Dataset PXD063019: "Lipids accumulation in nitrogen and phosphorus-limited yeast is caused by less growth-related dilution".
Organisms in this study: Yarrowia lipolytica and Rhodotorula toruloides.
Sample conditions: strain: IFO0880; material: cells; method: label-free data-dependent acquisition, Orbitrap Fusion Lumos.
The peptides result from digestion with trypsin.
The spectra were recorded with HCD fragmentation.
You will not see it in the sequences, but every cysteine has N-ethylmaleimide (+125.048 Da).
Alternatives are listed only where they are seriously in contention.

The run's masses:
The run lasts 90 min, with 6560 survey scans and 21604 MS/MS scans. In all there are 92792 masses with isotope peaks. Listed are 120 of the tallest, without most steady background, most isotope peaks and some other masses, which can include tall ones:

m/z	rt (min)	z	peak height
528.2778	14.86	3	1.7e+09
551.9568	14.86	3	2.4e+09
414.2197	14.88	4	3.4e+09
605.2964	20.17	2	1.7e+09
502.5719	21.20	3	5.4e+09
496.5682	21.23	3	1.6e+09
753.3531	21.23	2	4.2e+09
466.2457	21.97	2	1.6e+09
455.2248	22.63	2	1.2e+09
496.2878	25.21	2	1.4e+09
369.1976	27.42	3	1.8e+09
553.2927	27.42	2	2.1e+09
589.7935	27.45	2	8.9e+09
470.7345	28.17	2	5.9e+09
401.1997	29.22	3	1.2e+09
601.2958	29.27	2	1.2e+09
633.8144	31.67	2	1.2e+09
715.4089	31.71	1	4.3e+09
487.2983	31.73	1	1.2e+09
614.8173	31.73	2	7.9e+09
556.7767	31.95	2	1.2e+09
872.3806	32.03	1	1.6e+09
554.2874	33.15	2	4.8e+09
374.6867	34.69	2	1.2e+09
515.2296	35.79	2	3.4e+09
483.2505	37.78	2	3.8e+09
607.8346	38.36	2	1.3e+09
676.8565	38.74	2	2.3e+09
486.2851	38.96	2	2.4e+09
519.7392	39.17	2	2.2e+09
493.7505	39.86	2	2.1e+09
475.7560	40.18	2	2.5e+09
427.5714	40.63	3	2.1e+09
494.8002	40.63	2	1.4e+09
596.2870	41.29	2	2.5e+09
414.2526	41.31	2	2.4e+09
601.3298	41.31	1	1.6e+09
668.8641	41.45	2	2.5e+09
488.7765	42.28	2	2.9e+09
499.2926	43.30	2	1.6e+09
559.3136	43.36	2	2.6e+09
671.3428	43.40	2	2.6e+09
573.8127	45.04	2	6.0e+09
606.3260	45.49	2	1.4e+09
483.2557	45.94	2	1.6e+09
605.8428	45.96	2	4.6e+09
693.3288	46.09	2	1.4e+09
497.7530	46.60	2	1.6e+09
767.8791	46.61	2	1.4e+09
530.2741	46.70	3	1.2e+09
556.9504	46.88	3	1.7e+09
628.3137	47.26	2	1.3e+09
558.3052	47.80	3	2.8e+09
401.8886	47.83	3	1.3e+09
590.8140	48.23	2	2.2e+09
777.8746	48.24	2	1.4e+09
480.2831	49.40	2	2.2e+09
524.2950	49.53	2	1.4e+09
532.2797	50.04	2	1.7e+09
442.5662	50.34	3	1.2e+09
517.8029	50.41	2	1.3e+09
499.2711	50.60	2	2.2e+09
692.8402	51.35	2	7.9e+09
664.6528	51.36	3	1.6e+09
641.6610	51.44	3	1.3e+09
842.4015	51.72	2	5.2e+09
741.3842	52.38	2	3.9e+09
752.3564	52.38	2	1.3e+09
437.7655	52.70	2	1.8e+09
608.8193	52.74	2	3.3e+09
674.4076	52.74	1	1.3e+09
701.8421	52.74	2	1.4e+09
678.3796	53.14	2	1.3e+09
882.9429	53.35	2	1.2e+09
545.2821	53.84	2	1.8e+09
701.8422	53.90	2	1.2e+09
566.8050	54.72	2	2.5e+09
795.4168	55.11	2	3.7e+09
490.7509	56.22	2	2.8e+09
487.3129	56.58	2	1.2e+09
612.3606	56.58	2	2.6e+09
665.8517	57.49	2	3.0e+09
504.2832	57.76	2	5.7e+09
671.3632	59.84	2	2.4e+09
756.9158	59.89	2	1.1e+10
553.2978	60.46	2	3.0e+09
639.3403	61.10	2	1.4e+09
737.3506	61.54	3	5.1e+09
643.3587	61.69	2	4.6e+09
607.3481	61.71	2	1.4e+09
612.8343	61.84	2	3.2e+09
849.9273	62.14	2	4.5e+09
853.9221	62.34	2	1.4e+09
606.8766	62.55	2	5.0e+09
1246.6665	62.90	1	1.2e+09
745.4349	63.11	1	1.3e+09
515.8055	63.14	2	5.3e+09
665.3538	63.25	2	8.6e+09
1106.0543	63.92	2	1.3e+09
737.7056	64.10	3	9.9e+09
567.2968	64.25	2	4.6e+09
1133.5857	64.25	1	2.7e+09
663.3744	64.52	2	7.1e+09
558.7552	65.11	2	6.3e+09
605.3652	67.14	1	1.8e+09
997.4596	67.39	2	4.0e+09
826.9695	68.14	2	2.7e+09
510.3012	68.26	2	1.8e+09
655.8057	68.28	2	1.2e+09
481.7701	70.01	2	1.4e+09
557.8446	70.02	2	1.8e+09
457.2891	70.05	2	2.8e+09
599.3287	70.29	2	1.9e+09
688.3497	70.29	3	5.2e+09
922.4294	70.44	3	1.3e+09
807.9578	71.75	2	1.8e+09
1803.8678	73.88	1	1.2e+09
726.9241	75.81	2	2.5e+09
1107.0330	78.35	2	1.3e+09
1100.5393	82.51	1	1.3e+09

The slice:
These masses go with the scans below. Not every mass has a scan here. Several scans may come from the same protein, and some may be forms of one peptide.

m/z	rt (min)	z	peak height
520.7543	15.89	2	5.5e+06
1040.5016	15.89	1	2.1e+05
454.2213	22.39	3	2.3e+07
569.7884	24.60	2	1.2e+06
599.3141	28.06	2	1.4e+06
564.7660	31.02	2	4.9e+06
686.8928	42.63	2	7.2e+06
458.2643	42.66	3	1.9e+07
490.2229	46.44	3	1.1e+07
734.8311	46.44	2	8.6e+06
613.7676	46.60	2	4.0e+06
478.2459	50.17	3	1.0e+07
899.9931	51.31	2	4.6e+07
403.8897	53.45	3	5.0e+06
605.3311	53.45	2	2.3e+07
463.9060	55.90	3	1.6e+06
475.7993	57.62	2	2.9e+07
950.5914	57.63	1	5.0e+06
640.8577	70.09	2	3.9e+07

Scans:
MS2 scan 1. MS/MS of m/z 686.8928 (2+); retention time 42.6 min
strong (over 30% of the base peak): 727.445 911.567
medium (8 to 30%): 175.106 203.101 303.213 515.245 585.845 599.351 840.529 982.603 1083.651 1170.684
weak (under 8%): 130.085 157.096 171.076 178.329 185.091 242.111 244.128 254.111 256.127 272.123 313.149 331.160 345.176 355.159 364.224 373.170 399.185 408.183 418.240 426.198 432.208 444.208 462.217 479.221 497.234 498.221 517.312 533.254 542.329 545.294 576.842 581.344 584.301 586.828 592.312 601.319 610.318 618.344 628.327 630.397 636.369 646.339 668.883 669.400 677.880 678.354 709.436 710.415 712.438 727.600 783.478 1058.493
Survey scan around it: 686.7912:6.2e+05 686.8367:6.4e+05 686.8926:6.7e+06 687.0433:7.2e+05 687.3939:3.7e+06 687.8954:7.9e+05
Fragment matches:
- y1-NH3, 130.085
- a2, 175.106
- b2-H2O, 185.091
- b2, 203.101
- int TAA, 244.128
- b3-H2O, 272.123
- y2, 303.213
- int STAA, 331.160
- y6²⁺, 364.224
- b4-H2O, 373.170
- y3, 418.240
- b5-H2O, 444.208
- b5, 462.217
- b6-H2O, 515.245
- y4, 517.312
- b6, 533.254
- y10²⁺, 542.329
- y11-H2O²⁺, 576.842
- int PLVDR, 581.344
- y11²⁺, 585.845
- a7, 618.344
- b7-H2O, 628.327
- y5, 630.397
- y12²⁺, 636.369
- b7, 646.339
- precursor-H2O²⁺, 677.880
- y6-H2O, 709.436
- y6-NH3, 710.415
- y6, 727.445
- y7, 840.529
- y8, 911.567
- y9, 982.603
- y10, 1083.651
- y11, 1170.684
Putative peptide: TTSTAALPLVDRK (confidence 0.99)

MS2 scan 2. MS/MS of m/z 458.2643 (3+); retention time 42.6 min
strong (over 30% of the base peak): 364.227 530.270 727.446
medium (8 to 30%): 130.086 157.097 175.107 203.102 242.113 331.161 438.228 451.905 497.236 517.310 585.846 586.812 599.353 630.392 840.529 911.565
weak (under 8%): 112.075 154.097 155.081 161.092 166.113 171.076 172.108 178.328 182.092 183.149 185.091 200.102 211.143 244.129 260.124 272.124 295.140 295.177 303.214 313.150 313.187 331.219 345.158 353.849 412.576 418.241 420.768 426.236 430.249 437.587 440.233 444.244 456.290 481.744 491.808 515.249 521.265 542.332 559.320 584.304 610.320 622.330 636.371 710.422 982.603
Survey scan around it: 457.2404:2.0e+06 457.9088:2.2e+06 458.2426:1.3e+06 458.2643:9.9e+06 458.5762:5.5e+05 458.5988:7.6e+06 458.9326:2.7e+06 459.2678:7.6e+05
Same neutral mass as scan 1, at another charge and at about the same time. Recurring here: that scan's y6, y6²⁺, y7, y8, y9, y10²⁺, y11²⁺ and y12²⁺.
Fragment matches:
- y1-NH3, 130.086
- a2, 175.107
- int LP-CO, 183.149
- b2-H2O, 185.091
- b2, 203.102
- int LP, 211.143
- int STA-H2O, 242.113
- int TAA, 244.129
- int STA, 260.124
- b3-H2O, 272.124
- y2, 303.214
- int STAA, 331.161
- y6²⁺, 364.227
- y3, 418.241
- y7²⁺, 420.768
- y8²⁺, 456.290
- y9²⁺, 491.808
- b6-H2O, 515.249
- y4, 517.310
- y10²⁺, 542.332
- y11²⁺, 585.846
- y5, 630.392
- y12²⁺, 636.371
- y6-NH3, 710.422
- y6, 727.446
- y7, 840.529
- y8, 911.565
- y9, 982.603
Putative peptide: TTSTAALPLVDRK (confidence 0.99)

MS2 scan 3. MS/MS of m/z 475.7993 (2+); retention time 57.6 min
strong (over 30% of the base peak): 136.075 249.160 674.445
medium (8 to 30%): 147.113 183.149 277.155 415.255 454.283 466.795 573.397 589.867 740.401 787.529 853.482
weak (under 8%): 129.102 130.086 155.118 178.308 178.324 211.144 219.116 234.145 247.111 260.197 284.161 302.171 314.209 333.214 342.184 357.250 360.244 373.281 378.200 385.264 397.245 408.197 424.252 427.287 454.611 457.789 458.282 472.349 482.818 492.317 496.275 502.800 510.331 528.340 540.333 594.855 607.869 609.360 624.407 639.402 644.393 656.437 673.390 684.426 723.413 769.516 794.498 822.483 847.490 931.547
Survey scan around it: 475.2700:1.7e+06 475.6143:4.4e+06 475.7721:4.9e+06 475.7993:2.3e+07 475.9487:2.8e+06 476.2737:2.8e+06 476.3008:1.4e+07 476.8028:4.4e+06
Fragment matches:
- y1-H2O, 129.102
- y1-NH3, 130.086
- imm Y, 136.075
- y1, 147.113
- a2, 249.160
- y2, 260.197
- b2, 277.155
- int TTV-H2O, 284.161
- int TTV, 302.171
- int TVI, 314.209
- y3, 373.281
- b3, 378.200
- y7-H2O²⁺, 385.264
- int LTTV, 415.255
- precursor-H2O²⁺, 466.795
- y4, 472.349
- y5, 573.397
- y6-H2O, 656.437
- b6-H2O, 673.390
- y6, 674.445
- y7-H2O, 769.516
- y7, 787.529
Putative peptide: YLTTVILK (confidence 0.99)

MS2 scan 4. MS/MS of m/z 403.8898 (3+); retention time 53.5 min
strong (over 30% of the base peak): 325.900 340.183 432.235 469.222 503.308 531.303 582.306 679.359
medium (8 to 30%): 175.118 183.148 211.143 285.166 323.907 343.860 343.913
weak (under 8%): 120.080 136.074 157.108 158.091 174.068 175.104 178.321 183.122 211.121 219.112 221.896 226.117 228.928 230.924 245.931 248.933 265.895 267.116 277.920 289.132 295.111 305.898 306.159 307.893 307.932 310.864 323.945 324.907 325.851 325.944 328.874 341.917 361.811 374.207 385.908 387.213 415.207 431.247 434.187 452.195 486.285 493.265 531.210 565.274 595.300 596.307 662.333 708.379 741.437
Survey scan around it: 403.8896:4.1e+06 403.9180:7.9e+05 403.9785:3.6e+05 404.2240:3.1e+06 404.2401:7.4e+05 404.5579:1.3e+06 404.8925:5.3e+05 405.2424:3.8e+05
Fragment matches:
- imm F, 120.080
- imm Y, 136.074
- y1-H2O, 157.108
- y1-NH3, 158.091
- y1, 175.118
- int PL-CO, 183.148
- b2-NH3, 211.121
- int PL, 211.143
- int YM-CO, 267.116
- b3, 285.166
- y2-NH3, 289.132
- int YM, 295.111
- y2, 306.159
- y5²⁺, 340.183
- int PLY, 374.207
- b4-NH3, 415.207
- b4, 432.235
- y3-NH3, 452.195
- y3, 469.222
- a5, 503.308
- b5, 531.303
- y4-NH3, 565.274
- y4, 582.306
- y5-NH3, 662.333
- y5, 679.359
- b7, 741.437
Putative peptide: RAGFVPLYMR (confidence 0.99)

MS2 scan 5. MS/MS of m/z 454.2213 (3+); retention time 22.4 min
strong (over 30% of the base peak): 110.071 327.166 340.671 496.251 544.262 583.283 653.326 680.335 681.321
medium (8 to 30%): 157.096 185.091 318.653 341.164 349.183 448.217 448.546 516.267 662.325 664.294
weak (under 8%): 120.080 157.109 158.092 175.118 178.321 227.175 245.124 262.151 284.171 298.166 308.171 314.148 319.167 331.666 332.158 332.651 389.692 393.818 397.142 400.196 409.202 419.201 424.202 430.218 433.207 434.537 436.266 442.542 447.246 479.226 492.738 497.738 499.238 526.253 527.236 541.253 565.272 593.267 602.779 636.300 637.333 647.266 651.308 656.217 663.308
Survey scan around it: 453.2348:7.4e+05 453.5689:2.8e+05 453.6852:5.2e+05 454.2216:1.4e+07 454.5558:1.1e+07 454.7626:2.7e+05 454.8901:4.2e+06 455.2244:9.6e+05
Fragment matches:
- imm H, 110.071
- imm F, 120.080
- int PS-CO, 157.096
- y1-H2O, 157.109
- y1-NH3, 158.092
- y1, 175.118
- int PS, 185.091
- y2-NH3, 245.124
- y2, 262.151
- y6-H2O²⁺, 331.666
- y3-NH3, 332.158
- b5-NH3²⁺, 332.651
- y6²⁺, 340.671
- b5²⁺, 341.164
- y3, 349.183
- b6²⁺, 389.692
- y7-H2O²⁺, 400.196
- y7²⁺, 409.202
- b7-H2O²⁺, 424.202
- b3, 430.218
- b7²⁺, 433.207
- precursor-H2O³⁺, 448.217
- precursor-NH3³⁺, 448.546
- y4-NH3, 479.226
- y4, 496.251
- b8-H2O²⁺, 497.738
- a4, 516.267
- b4-H2O, 526.253
- b4-NH3, 527.236
- b9-H2O²⁺, 541.253
- b4, 544.262
- y5-H2O, 565.272
- y5, 583.283
- y10²⁺, 602.779
- a5, 653.326
- y6-H2O, 662.325
- b5-H2O, 663.308
- b5-NH3, 664.294
- y6, 680.335
- b5, 681.321
Putative peptide: RWSNHPSFSSR (confidence 0.99)

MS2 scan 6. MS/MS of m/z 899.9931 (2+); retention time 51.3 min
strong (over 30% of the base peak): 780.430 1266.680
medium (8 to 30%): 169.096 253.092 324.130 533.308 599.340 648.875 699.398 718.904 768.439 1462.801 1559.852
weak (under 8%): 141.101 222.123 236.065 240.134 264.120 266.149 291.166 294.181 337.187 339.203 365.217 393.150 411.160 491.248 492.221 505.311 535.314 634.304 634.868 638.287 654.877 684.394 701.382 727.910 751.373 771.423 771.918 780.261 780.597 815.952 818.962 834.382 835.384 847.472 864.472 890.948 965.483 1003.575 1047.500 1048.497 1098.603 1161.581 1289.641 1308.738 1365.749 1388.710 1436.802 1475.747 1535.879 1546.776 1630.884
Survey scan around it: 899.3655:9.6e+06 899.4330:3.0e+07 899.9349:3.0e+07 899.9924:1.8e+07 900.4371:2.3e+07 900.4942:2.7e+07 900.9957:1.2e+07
Fragment matches:
- a2, 141.101
- b2, 169.096
- b3-H2O, 222.123
- b3, 240.134
- y3, 264.120
- int PAP, 266.149
- int PPV, 294.181
- b4, 337.187
- int QPI, 339.203
- int APPV, 365.217
- y5, 491.248
- a6, 505.311
- b6, 533.308
- b13²⁺, 654.877
- y7, 701.382
- b14²⁺, 718.904
- b15²⁺, 768.439
- y15-H2O²⁺, 771.423
- y15-NH3²⁺, 771.918
- y15²⁺, 780.430
- y16²⁺, 815.952
- b16²⁺, 818.962
- b17²⁺, 847.472
- y17²⁺, 864.472
- b11, 1098.603
- y12, 1266.680
- b13, 1308.738
- y13, 1365.749
- b14, 1436.802
- y14, 1462.801
- b15, 1535.879
- y15, 1559.852
- y16, 1630.884
Putative peptide: APAPPVPSRPQPIQVTGS (confidence 0.99)

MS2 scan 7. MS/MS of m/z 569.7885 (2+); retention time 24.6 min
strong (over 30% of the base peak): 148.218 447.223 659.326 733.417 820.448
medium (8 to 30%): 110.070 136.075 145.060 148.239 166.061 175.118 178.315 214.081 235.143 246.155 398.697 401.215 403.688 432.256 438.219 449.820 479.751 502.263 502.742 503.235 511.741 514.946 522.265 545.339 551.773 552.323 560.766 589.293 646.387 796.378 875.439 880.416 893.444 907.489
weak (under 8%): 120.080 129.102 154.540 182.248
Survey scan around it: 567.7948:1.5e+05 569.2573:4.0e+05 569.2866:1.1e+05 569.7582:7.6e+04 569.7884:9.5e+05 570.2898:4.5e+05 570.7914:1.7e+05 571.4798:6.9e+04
Fragment matches:
- b2, 145.060
- y1, 175.118
- b3-H2O, 214.081
- y2, 246.155
- y4, 432.256
- y5, 545.339
- y6, 646.387
- y7, 733.417
- y8, 820.448
- y9, 907.489
Putative peptide: GSSSSSTLSVAR (confidence 0.99)

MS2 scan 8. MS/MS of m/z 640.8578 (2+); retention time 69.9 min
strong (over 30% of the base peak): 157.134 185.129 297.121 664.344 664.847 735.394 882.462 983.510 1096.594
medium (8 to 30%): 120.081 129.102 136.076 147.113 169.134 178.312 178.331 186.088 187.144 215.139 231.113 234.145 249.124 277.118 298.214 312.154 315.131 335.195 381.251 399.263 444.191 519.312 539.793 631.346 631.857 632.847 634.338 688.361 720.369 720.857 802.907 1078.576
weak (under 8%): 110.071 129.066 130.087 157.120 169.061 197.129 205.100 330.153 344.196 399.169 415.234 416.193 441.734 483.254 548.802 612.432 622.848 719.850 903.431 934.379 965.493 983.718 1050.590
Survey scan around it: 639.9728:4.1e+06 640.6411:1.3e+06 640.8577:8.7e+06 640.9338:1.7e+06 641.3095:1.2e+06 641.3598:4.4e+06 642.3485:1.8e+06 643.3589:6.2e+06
Fragment matches:
- imm F, 120.081
- y1-H2O, 129.102
- y1-NH3, 130.087
- y1, 147.113
- a2, 157.134
- b2, 185.129
- int LT-CO, 187.144
- int LT-H2O, 197.129
- int LT, 215.139
- int TF-H2O, 231.113
- y2, 234.145
- int TF, 249.124
- b3, 298.214
- y3, 335.195
- b4-H2O, 381.251
- b4, 399.263
- y8²⁺, 441.734
- y9-H2O²⁺, 483.254
- y5, 519.312
- y10-H2O²⁺, 539.793
- y10²⁺, 548.802
- precursor-H2O²⁺, 631.857
- y6, 634.338
- y7, 735.394
- y8, 882.462
- y9-H2O, 965.493
- y9, 983.510
- y10-H2O, 1078.576
- y10, 1096.594
Putative peptide: AILTFTDAITSK (confidence 0.99)

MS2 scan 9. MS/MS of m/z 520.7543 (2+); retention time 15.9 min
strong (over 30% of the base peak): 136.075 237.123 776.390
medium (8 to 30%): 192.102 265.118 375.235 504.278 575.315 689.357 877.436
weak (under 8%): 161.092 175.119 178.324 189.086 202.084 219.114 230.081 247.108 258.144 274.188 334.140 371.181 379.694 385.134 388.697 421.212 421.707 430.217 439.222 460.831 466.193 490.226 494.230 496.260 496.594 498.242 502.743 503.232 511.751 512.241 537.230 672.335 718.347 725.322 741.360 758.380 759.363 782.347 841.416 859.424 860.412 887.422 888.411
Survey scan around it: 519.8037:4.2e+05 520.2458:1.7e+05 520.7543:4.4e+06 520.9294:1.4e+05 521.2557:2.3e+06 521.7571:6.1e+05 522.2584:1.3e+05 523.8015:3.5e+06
Fragment matches:
- imm Y, 136.075
- int TS-CO, 161.092
- y1, 175.119
- int TS, 189.086
- int SN, 202.084
- a2, 237.123
- b2-H2O, 247.108
- b2, 265.118
- y2, 274.188
- b3-H2O, 334.140
- y3, 375.235
- y7-H2O²⁺, 379.694
- y7²⁺, 388.697
- y8-H2O²⁺, 430.217
- y8²⁺, 439.222
- b4, 466.193
- y4, 504.278
- precursor-H2O²⁺, 511.751
- precursor-NH3²⁺, 512.241
- b5, 537.230
- y5, 575.315
- y6-NH3, 672.335
- y6, 689.357
- y7-H2O, 758.380
- y7-NH3, 759.363
- y7, 776.390
- y8-H2O, 859.424
- y8-NH3, 860.412
- y8, 877.436
Putative peptide: YTSNAETVR (confidence 0.99)

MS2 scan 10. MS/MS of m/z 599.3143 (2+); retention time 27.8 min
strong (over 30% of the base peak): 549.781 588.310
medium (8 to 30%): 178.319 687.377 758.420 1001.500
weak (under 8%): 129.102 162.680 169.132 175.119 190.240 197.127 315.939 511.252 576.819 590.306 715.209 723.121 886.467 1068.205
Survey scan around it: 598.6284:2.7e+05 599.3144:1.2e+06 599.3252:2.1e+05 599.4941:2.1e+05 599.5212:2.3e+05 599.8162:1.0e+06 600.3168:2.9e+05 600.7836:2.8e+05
Fragment matches:
- a2, 169.132
- y1, 175.119
- b2, 197.127
- b6, 511.252
- y12²⁺, 549.781
- y6, 588.310
- precursor-H2O²⁺, 590.306
- y7, 687.377
- y8, 758.420
- y10, 886.467
- y11, 1001.500
Putative peptide: VPDGAAVPAGTSR (confidence 0.99)

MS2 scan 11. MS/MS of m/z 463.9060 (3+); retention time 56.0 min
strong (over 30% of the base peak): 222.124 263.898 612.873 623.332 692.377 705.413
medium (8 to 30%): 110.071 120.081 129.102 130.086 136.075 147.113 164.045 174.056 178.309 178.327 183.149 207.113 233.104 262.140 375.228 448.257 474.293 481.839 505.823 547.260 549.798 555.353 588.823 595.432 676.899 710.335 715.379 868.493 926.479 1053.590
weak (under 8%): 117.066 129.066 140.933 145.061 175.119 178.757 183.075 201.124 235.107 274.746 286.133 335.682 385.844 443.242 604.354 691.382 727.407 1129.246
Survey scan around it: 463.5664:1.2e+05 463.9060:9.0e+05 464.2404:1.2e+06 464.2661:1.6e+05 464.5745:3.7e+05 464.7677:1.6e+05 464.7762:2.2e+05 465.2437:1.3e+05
Fragment matches: none made
Putative peptide: no reliable match

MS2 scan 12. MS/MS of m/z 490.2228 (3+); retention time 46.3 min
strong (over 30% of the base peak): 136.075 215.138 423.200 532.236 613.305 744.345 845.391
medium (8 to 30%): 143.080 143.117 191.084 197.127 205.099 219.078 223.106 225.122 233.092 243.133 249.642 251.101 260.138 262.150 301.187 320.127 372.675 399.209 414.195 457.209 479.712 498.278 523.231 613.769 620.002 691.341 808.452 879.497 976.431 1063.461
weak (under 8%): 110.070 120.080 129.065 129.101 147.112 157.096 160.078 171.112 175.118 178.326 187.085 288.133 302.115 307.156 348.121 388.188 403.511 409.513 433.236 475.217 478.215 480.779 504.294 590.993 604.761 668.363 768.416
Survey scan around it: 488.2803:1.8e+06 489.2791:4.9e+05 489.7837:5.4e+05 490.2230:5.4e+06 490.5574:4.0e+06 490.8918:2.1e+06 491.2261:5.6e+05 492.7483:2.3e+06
Fragment matches:
- imm H, 110.070
- imm Y, 136.075
- y1, 175.118
- int SM-CO, 191.084
- a2, 215.138
- int SM, 219.078
- int YS-CO, 223.106
- b2-H2O, 225.122
- int YS-H2O, 233.092
- b2, 243.133
- y4²⁺, 249.642
- int YS, 251.101
- y2, 262.150
- int SMT-H2O, 302.115
- y5²⁺, 307.156
- int SMT, 320.127
- int TMD, 348.121
- y6²⁺, 372.675
- b3-H2O, 388.188
- y3, 399.209
- y10³⁺, 409.513
- y7-H2O²⁺, 414.195
- y7²⁺, 423.200
- b4-H2O, 475.217
- y8-H2O²⁺, 479.712
- y4, 498.278
- y9-H2O²⁺, 523.231
- y9²⁺, 532.236
- y10-H2O²⁺, 604.761
- y5, 613.305
- y10²⁺, 613.769
- y6, 744.345
- y7, 845.391
- y8, 976.431
- y9, 1063.461
Putative peptide: ELYSMTMDVHSR (confidence 0.99)

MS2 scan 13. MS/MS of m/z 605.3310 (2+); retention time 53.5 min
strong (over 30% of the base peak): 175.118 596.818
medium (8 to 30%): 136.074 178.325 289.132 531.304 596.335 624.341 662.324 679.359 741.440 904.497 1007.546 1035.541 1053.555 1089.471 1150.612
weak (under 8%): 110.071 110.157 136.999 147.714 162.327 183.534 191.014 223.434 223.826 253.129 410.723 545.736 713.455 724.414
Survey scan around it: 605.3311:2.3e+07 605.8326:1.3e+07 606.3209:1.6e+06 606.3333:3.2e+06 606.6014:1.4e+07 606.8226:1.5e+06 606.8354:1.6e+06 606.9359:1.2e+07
The same neutral mass as scan 4, in a different charge state and at about the same time. The peaks in common include that scan's b5, b7, y1 and y5.
Fragment matches:
- imm Y, 136.074
- y1, 175.118
- y2-NH3, 289.132
- b5, 531.304
- precursor-NH3²⁺, 596.818
- y5, 679.359
- b7-NH3, 724.414
- b7, 741.440
- b8, 904.497
- a9, 1007.546
- b9, 1035.541
- y9, 1053.555
Putative peptide: RAGFVPLYMR (confidence 0.98)

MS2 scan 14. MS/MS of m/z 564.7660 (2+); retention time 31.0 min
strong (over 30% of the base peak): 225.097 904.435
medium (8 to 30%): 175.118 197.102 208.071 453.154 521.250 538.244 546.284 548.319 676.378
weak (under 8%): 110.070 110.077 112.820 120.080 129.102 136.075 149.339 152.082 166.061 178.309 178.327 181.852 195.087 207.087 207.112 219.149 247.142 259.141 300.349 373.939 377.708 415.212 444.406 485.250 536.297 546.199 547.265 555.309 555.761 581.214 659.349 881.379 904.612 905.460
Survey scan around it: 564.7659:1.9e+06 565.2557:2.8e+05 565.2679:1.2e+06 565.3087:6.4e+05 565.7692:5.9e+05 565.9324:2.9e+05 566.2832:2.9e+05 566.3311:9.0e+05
Fragment matches:
- imm H, 110.070
- imm Y, 136.075
- y1, 175.118
- a2, 197.102
- b2-H2O, 207.087
- b2, 225.097
- b3, 453.154
- y7²⁺, 521.250
- y4, 548.319
- precursor-H2O²⁺, 555.761
- b4, 581.214
- y5-NH3, 659.349
- y5, 676.378
- y6, 904.435
Putative peptide: SHCQPYLR (confidence 0.99)

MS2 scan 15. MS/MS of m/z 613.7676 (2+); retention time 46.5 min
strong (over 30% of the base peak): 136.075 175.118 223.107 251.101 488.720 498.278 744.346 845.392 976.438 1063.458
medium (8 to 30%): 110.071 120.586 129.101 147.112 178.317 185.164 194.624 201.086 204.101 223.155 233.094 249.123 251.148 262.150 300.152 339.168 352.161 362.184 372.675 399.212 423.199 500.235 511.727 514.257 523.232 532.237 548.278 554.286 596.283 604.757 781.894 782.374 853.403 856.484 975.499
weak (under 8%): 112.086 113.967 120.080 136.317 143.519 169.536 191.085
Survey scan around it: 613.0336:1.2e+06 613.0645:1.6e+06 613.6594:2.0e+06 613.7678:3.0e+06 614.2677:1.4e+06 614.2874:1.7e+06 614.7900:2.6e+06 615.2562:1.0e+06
Relative to scan 12, this peptide measures about 242.13 Da lighter. Recurring here: that scan's y4, y6, y6²⁺, y7, y7²⁺, y8, y9 and y9²⁺.
Fragment matches:
- imm H, 110.071
- imm R-NH3, 112.086
- imm Y, 136.075
- y1, 175.118
- a2, 223.107
- b2-H2O, 233.094
- b2, 251.101
- y2, 262.150
- int DVH, 352.161
- y6²⁺, 372.675
- y3, 399.212
- y7²⁺, 423.199
- y8²⁺, 488.720
- y4, 498.278
- y9-H2O²⁺, 523.232
- y9²⁺, 532.237
- y5-NH3, 596.283
- precursor-H2O²⁺, 604.757
- y6, 744.346
- y7, 845.392
- y8, 976.438
- y9, 1063.458
Putative peptide: YSMTMDVHSR (confidence 0.99)

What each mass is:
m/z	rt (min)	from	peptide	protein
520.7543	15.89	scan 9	YTSNAETVR	chitin synthase (A0A2T0AIQ8)
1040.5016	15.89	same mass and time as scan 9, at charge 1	YTSNAETVR	chitin synthase (A0A2T0AIQ8)
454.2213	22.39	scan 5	RWSNHPSFSSR	chitin synthase (A0A2T0AIQ8)
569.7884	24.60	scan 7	GSSSSSTLSVAR	RNA cytidine acetyltransferase (A0A0K3CQU4)
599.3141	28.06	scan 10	VPDGAAVPAGTSR	chitin synthase (A0A2T0AIQ8)
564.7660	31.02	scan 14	SHCQPYLR	tRNA-dihydrouridine(16/17) synthase [NAD(P)(+)] (A0A0K3CI51)
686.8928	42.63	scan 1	TTSTAALPLVDRK	chitin synthase (A0A2T0AIQ8)
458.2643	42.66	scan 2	TTSTAALPLVDRK	chitin synthase (A0A2T0AIQ8)
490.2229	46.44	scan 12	ELYSMTMDVHSR	RNA cytidine acetyltransferase (A0A0K3CQU4)
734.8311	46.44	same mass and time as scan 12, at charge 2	ELYSMTMDVHSR	RNA cytidine acetyltransferase (A0A0K3CQU4)
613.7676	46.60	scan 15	YSMTMDVHSR	RNA cytidine acetyltransferase (A0A0K3CQU4)
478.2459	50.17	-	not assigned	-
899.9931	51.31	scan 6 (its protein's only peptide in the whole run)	APAPPVPSRPQPIQVTGS	BY PROTMAP: gi|472585702|gb|EMS23253.1| mitogen-activated protein kinase kinase 1 [Rhodosporidium toruloides NP11] gi|647400611|emb|CDR46244.1| RHTO0S12e01992g1_1 [Rhodosporidium toruloides] (A0A0K3CP79) (rests on one peptide)
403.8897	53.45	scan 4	RAGFVPLYMR	RNA cytidine acetyltransferase (A0A0K3CQU4)
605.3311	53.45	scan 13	RAGFVPLYMR	RNA cytidine acetyltransferase (A0A0K3CQU4)
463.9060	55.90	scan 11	not assigned	-
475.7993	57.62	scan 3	YLTTVILK	chitin synthase (A0A2T0AIQ8)
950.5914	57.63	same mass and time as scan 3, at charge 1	YLTTVILK	chitin synthase (A0A2T0AIQ8)
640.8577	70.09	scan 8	AILTFTDAITSK	RNA cytidine acetyltransferase (A0A0K3CQU4)

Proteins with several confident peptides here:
- Scans 1, 2, 3, 5, 9 and 10: 5 peptides of chitin synthase (AAT19DRAFT_8908, A0A2T0AIQ8). These scans cover residues 463-471, 505-515, 842-854, 1172-1184 and 1567-1574 of its 1976 residues.
- Scans 4, 7, 8, 12, 13 and 15: 5 peptides of RNA cytidine acetyltransferase (FGENESH: predicted gene_15.219, A0A0K3CQU4). These scans cover residues 179-190, 293-304, 485-496 and 771-780 of its 1103 residues.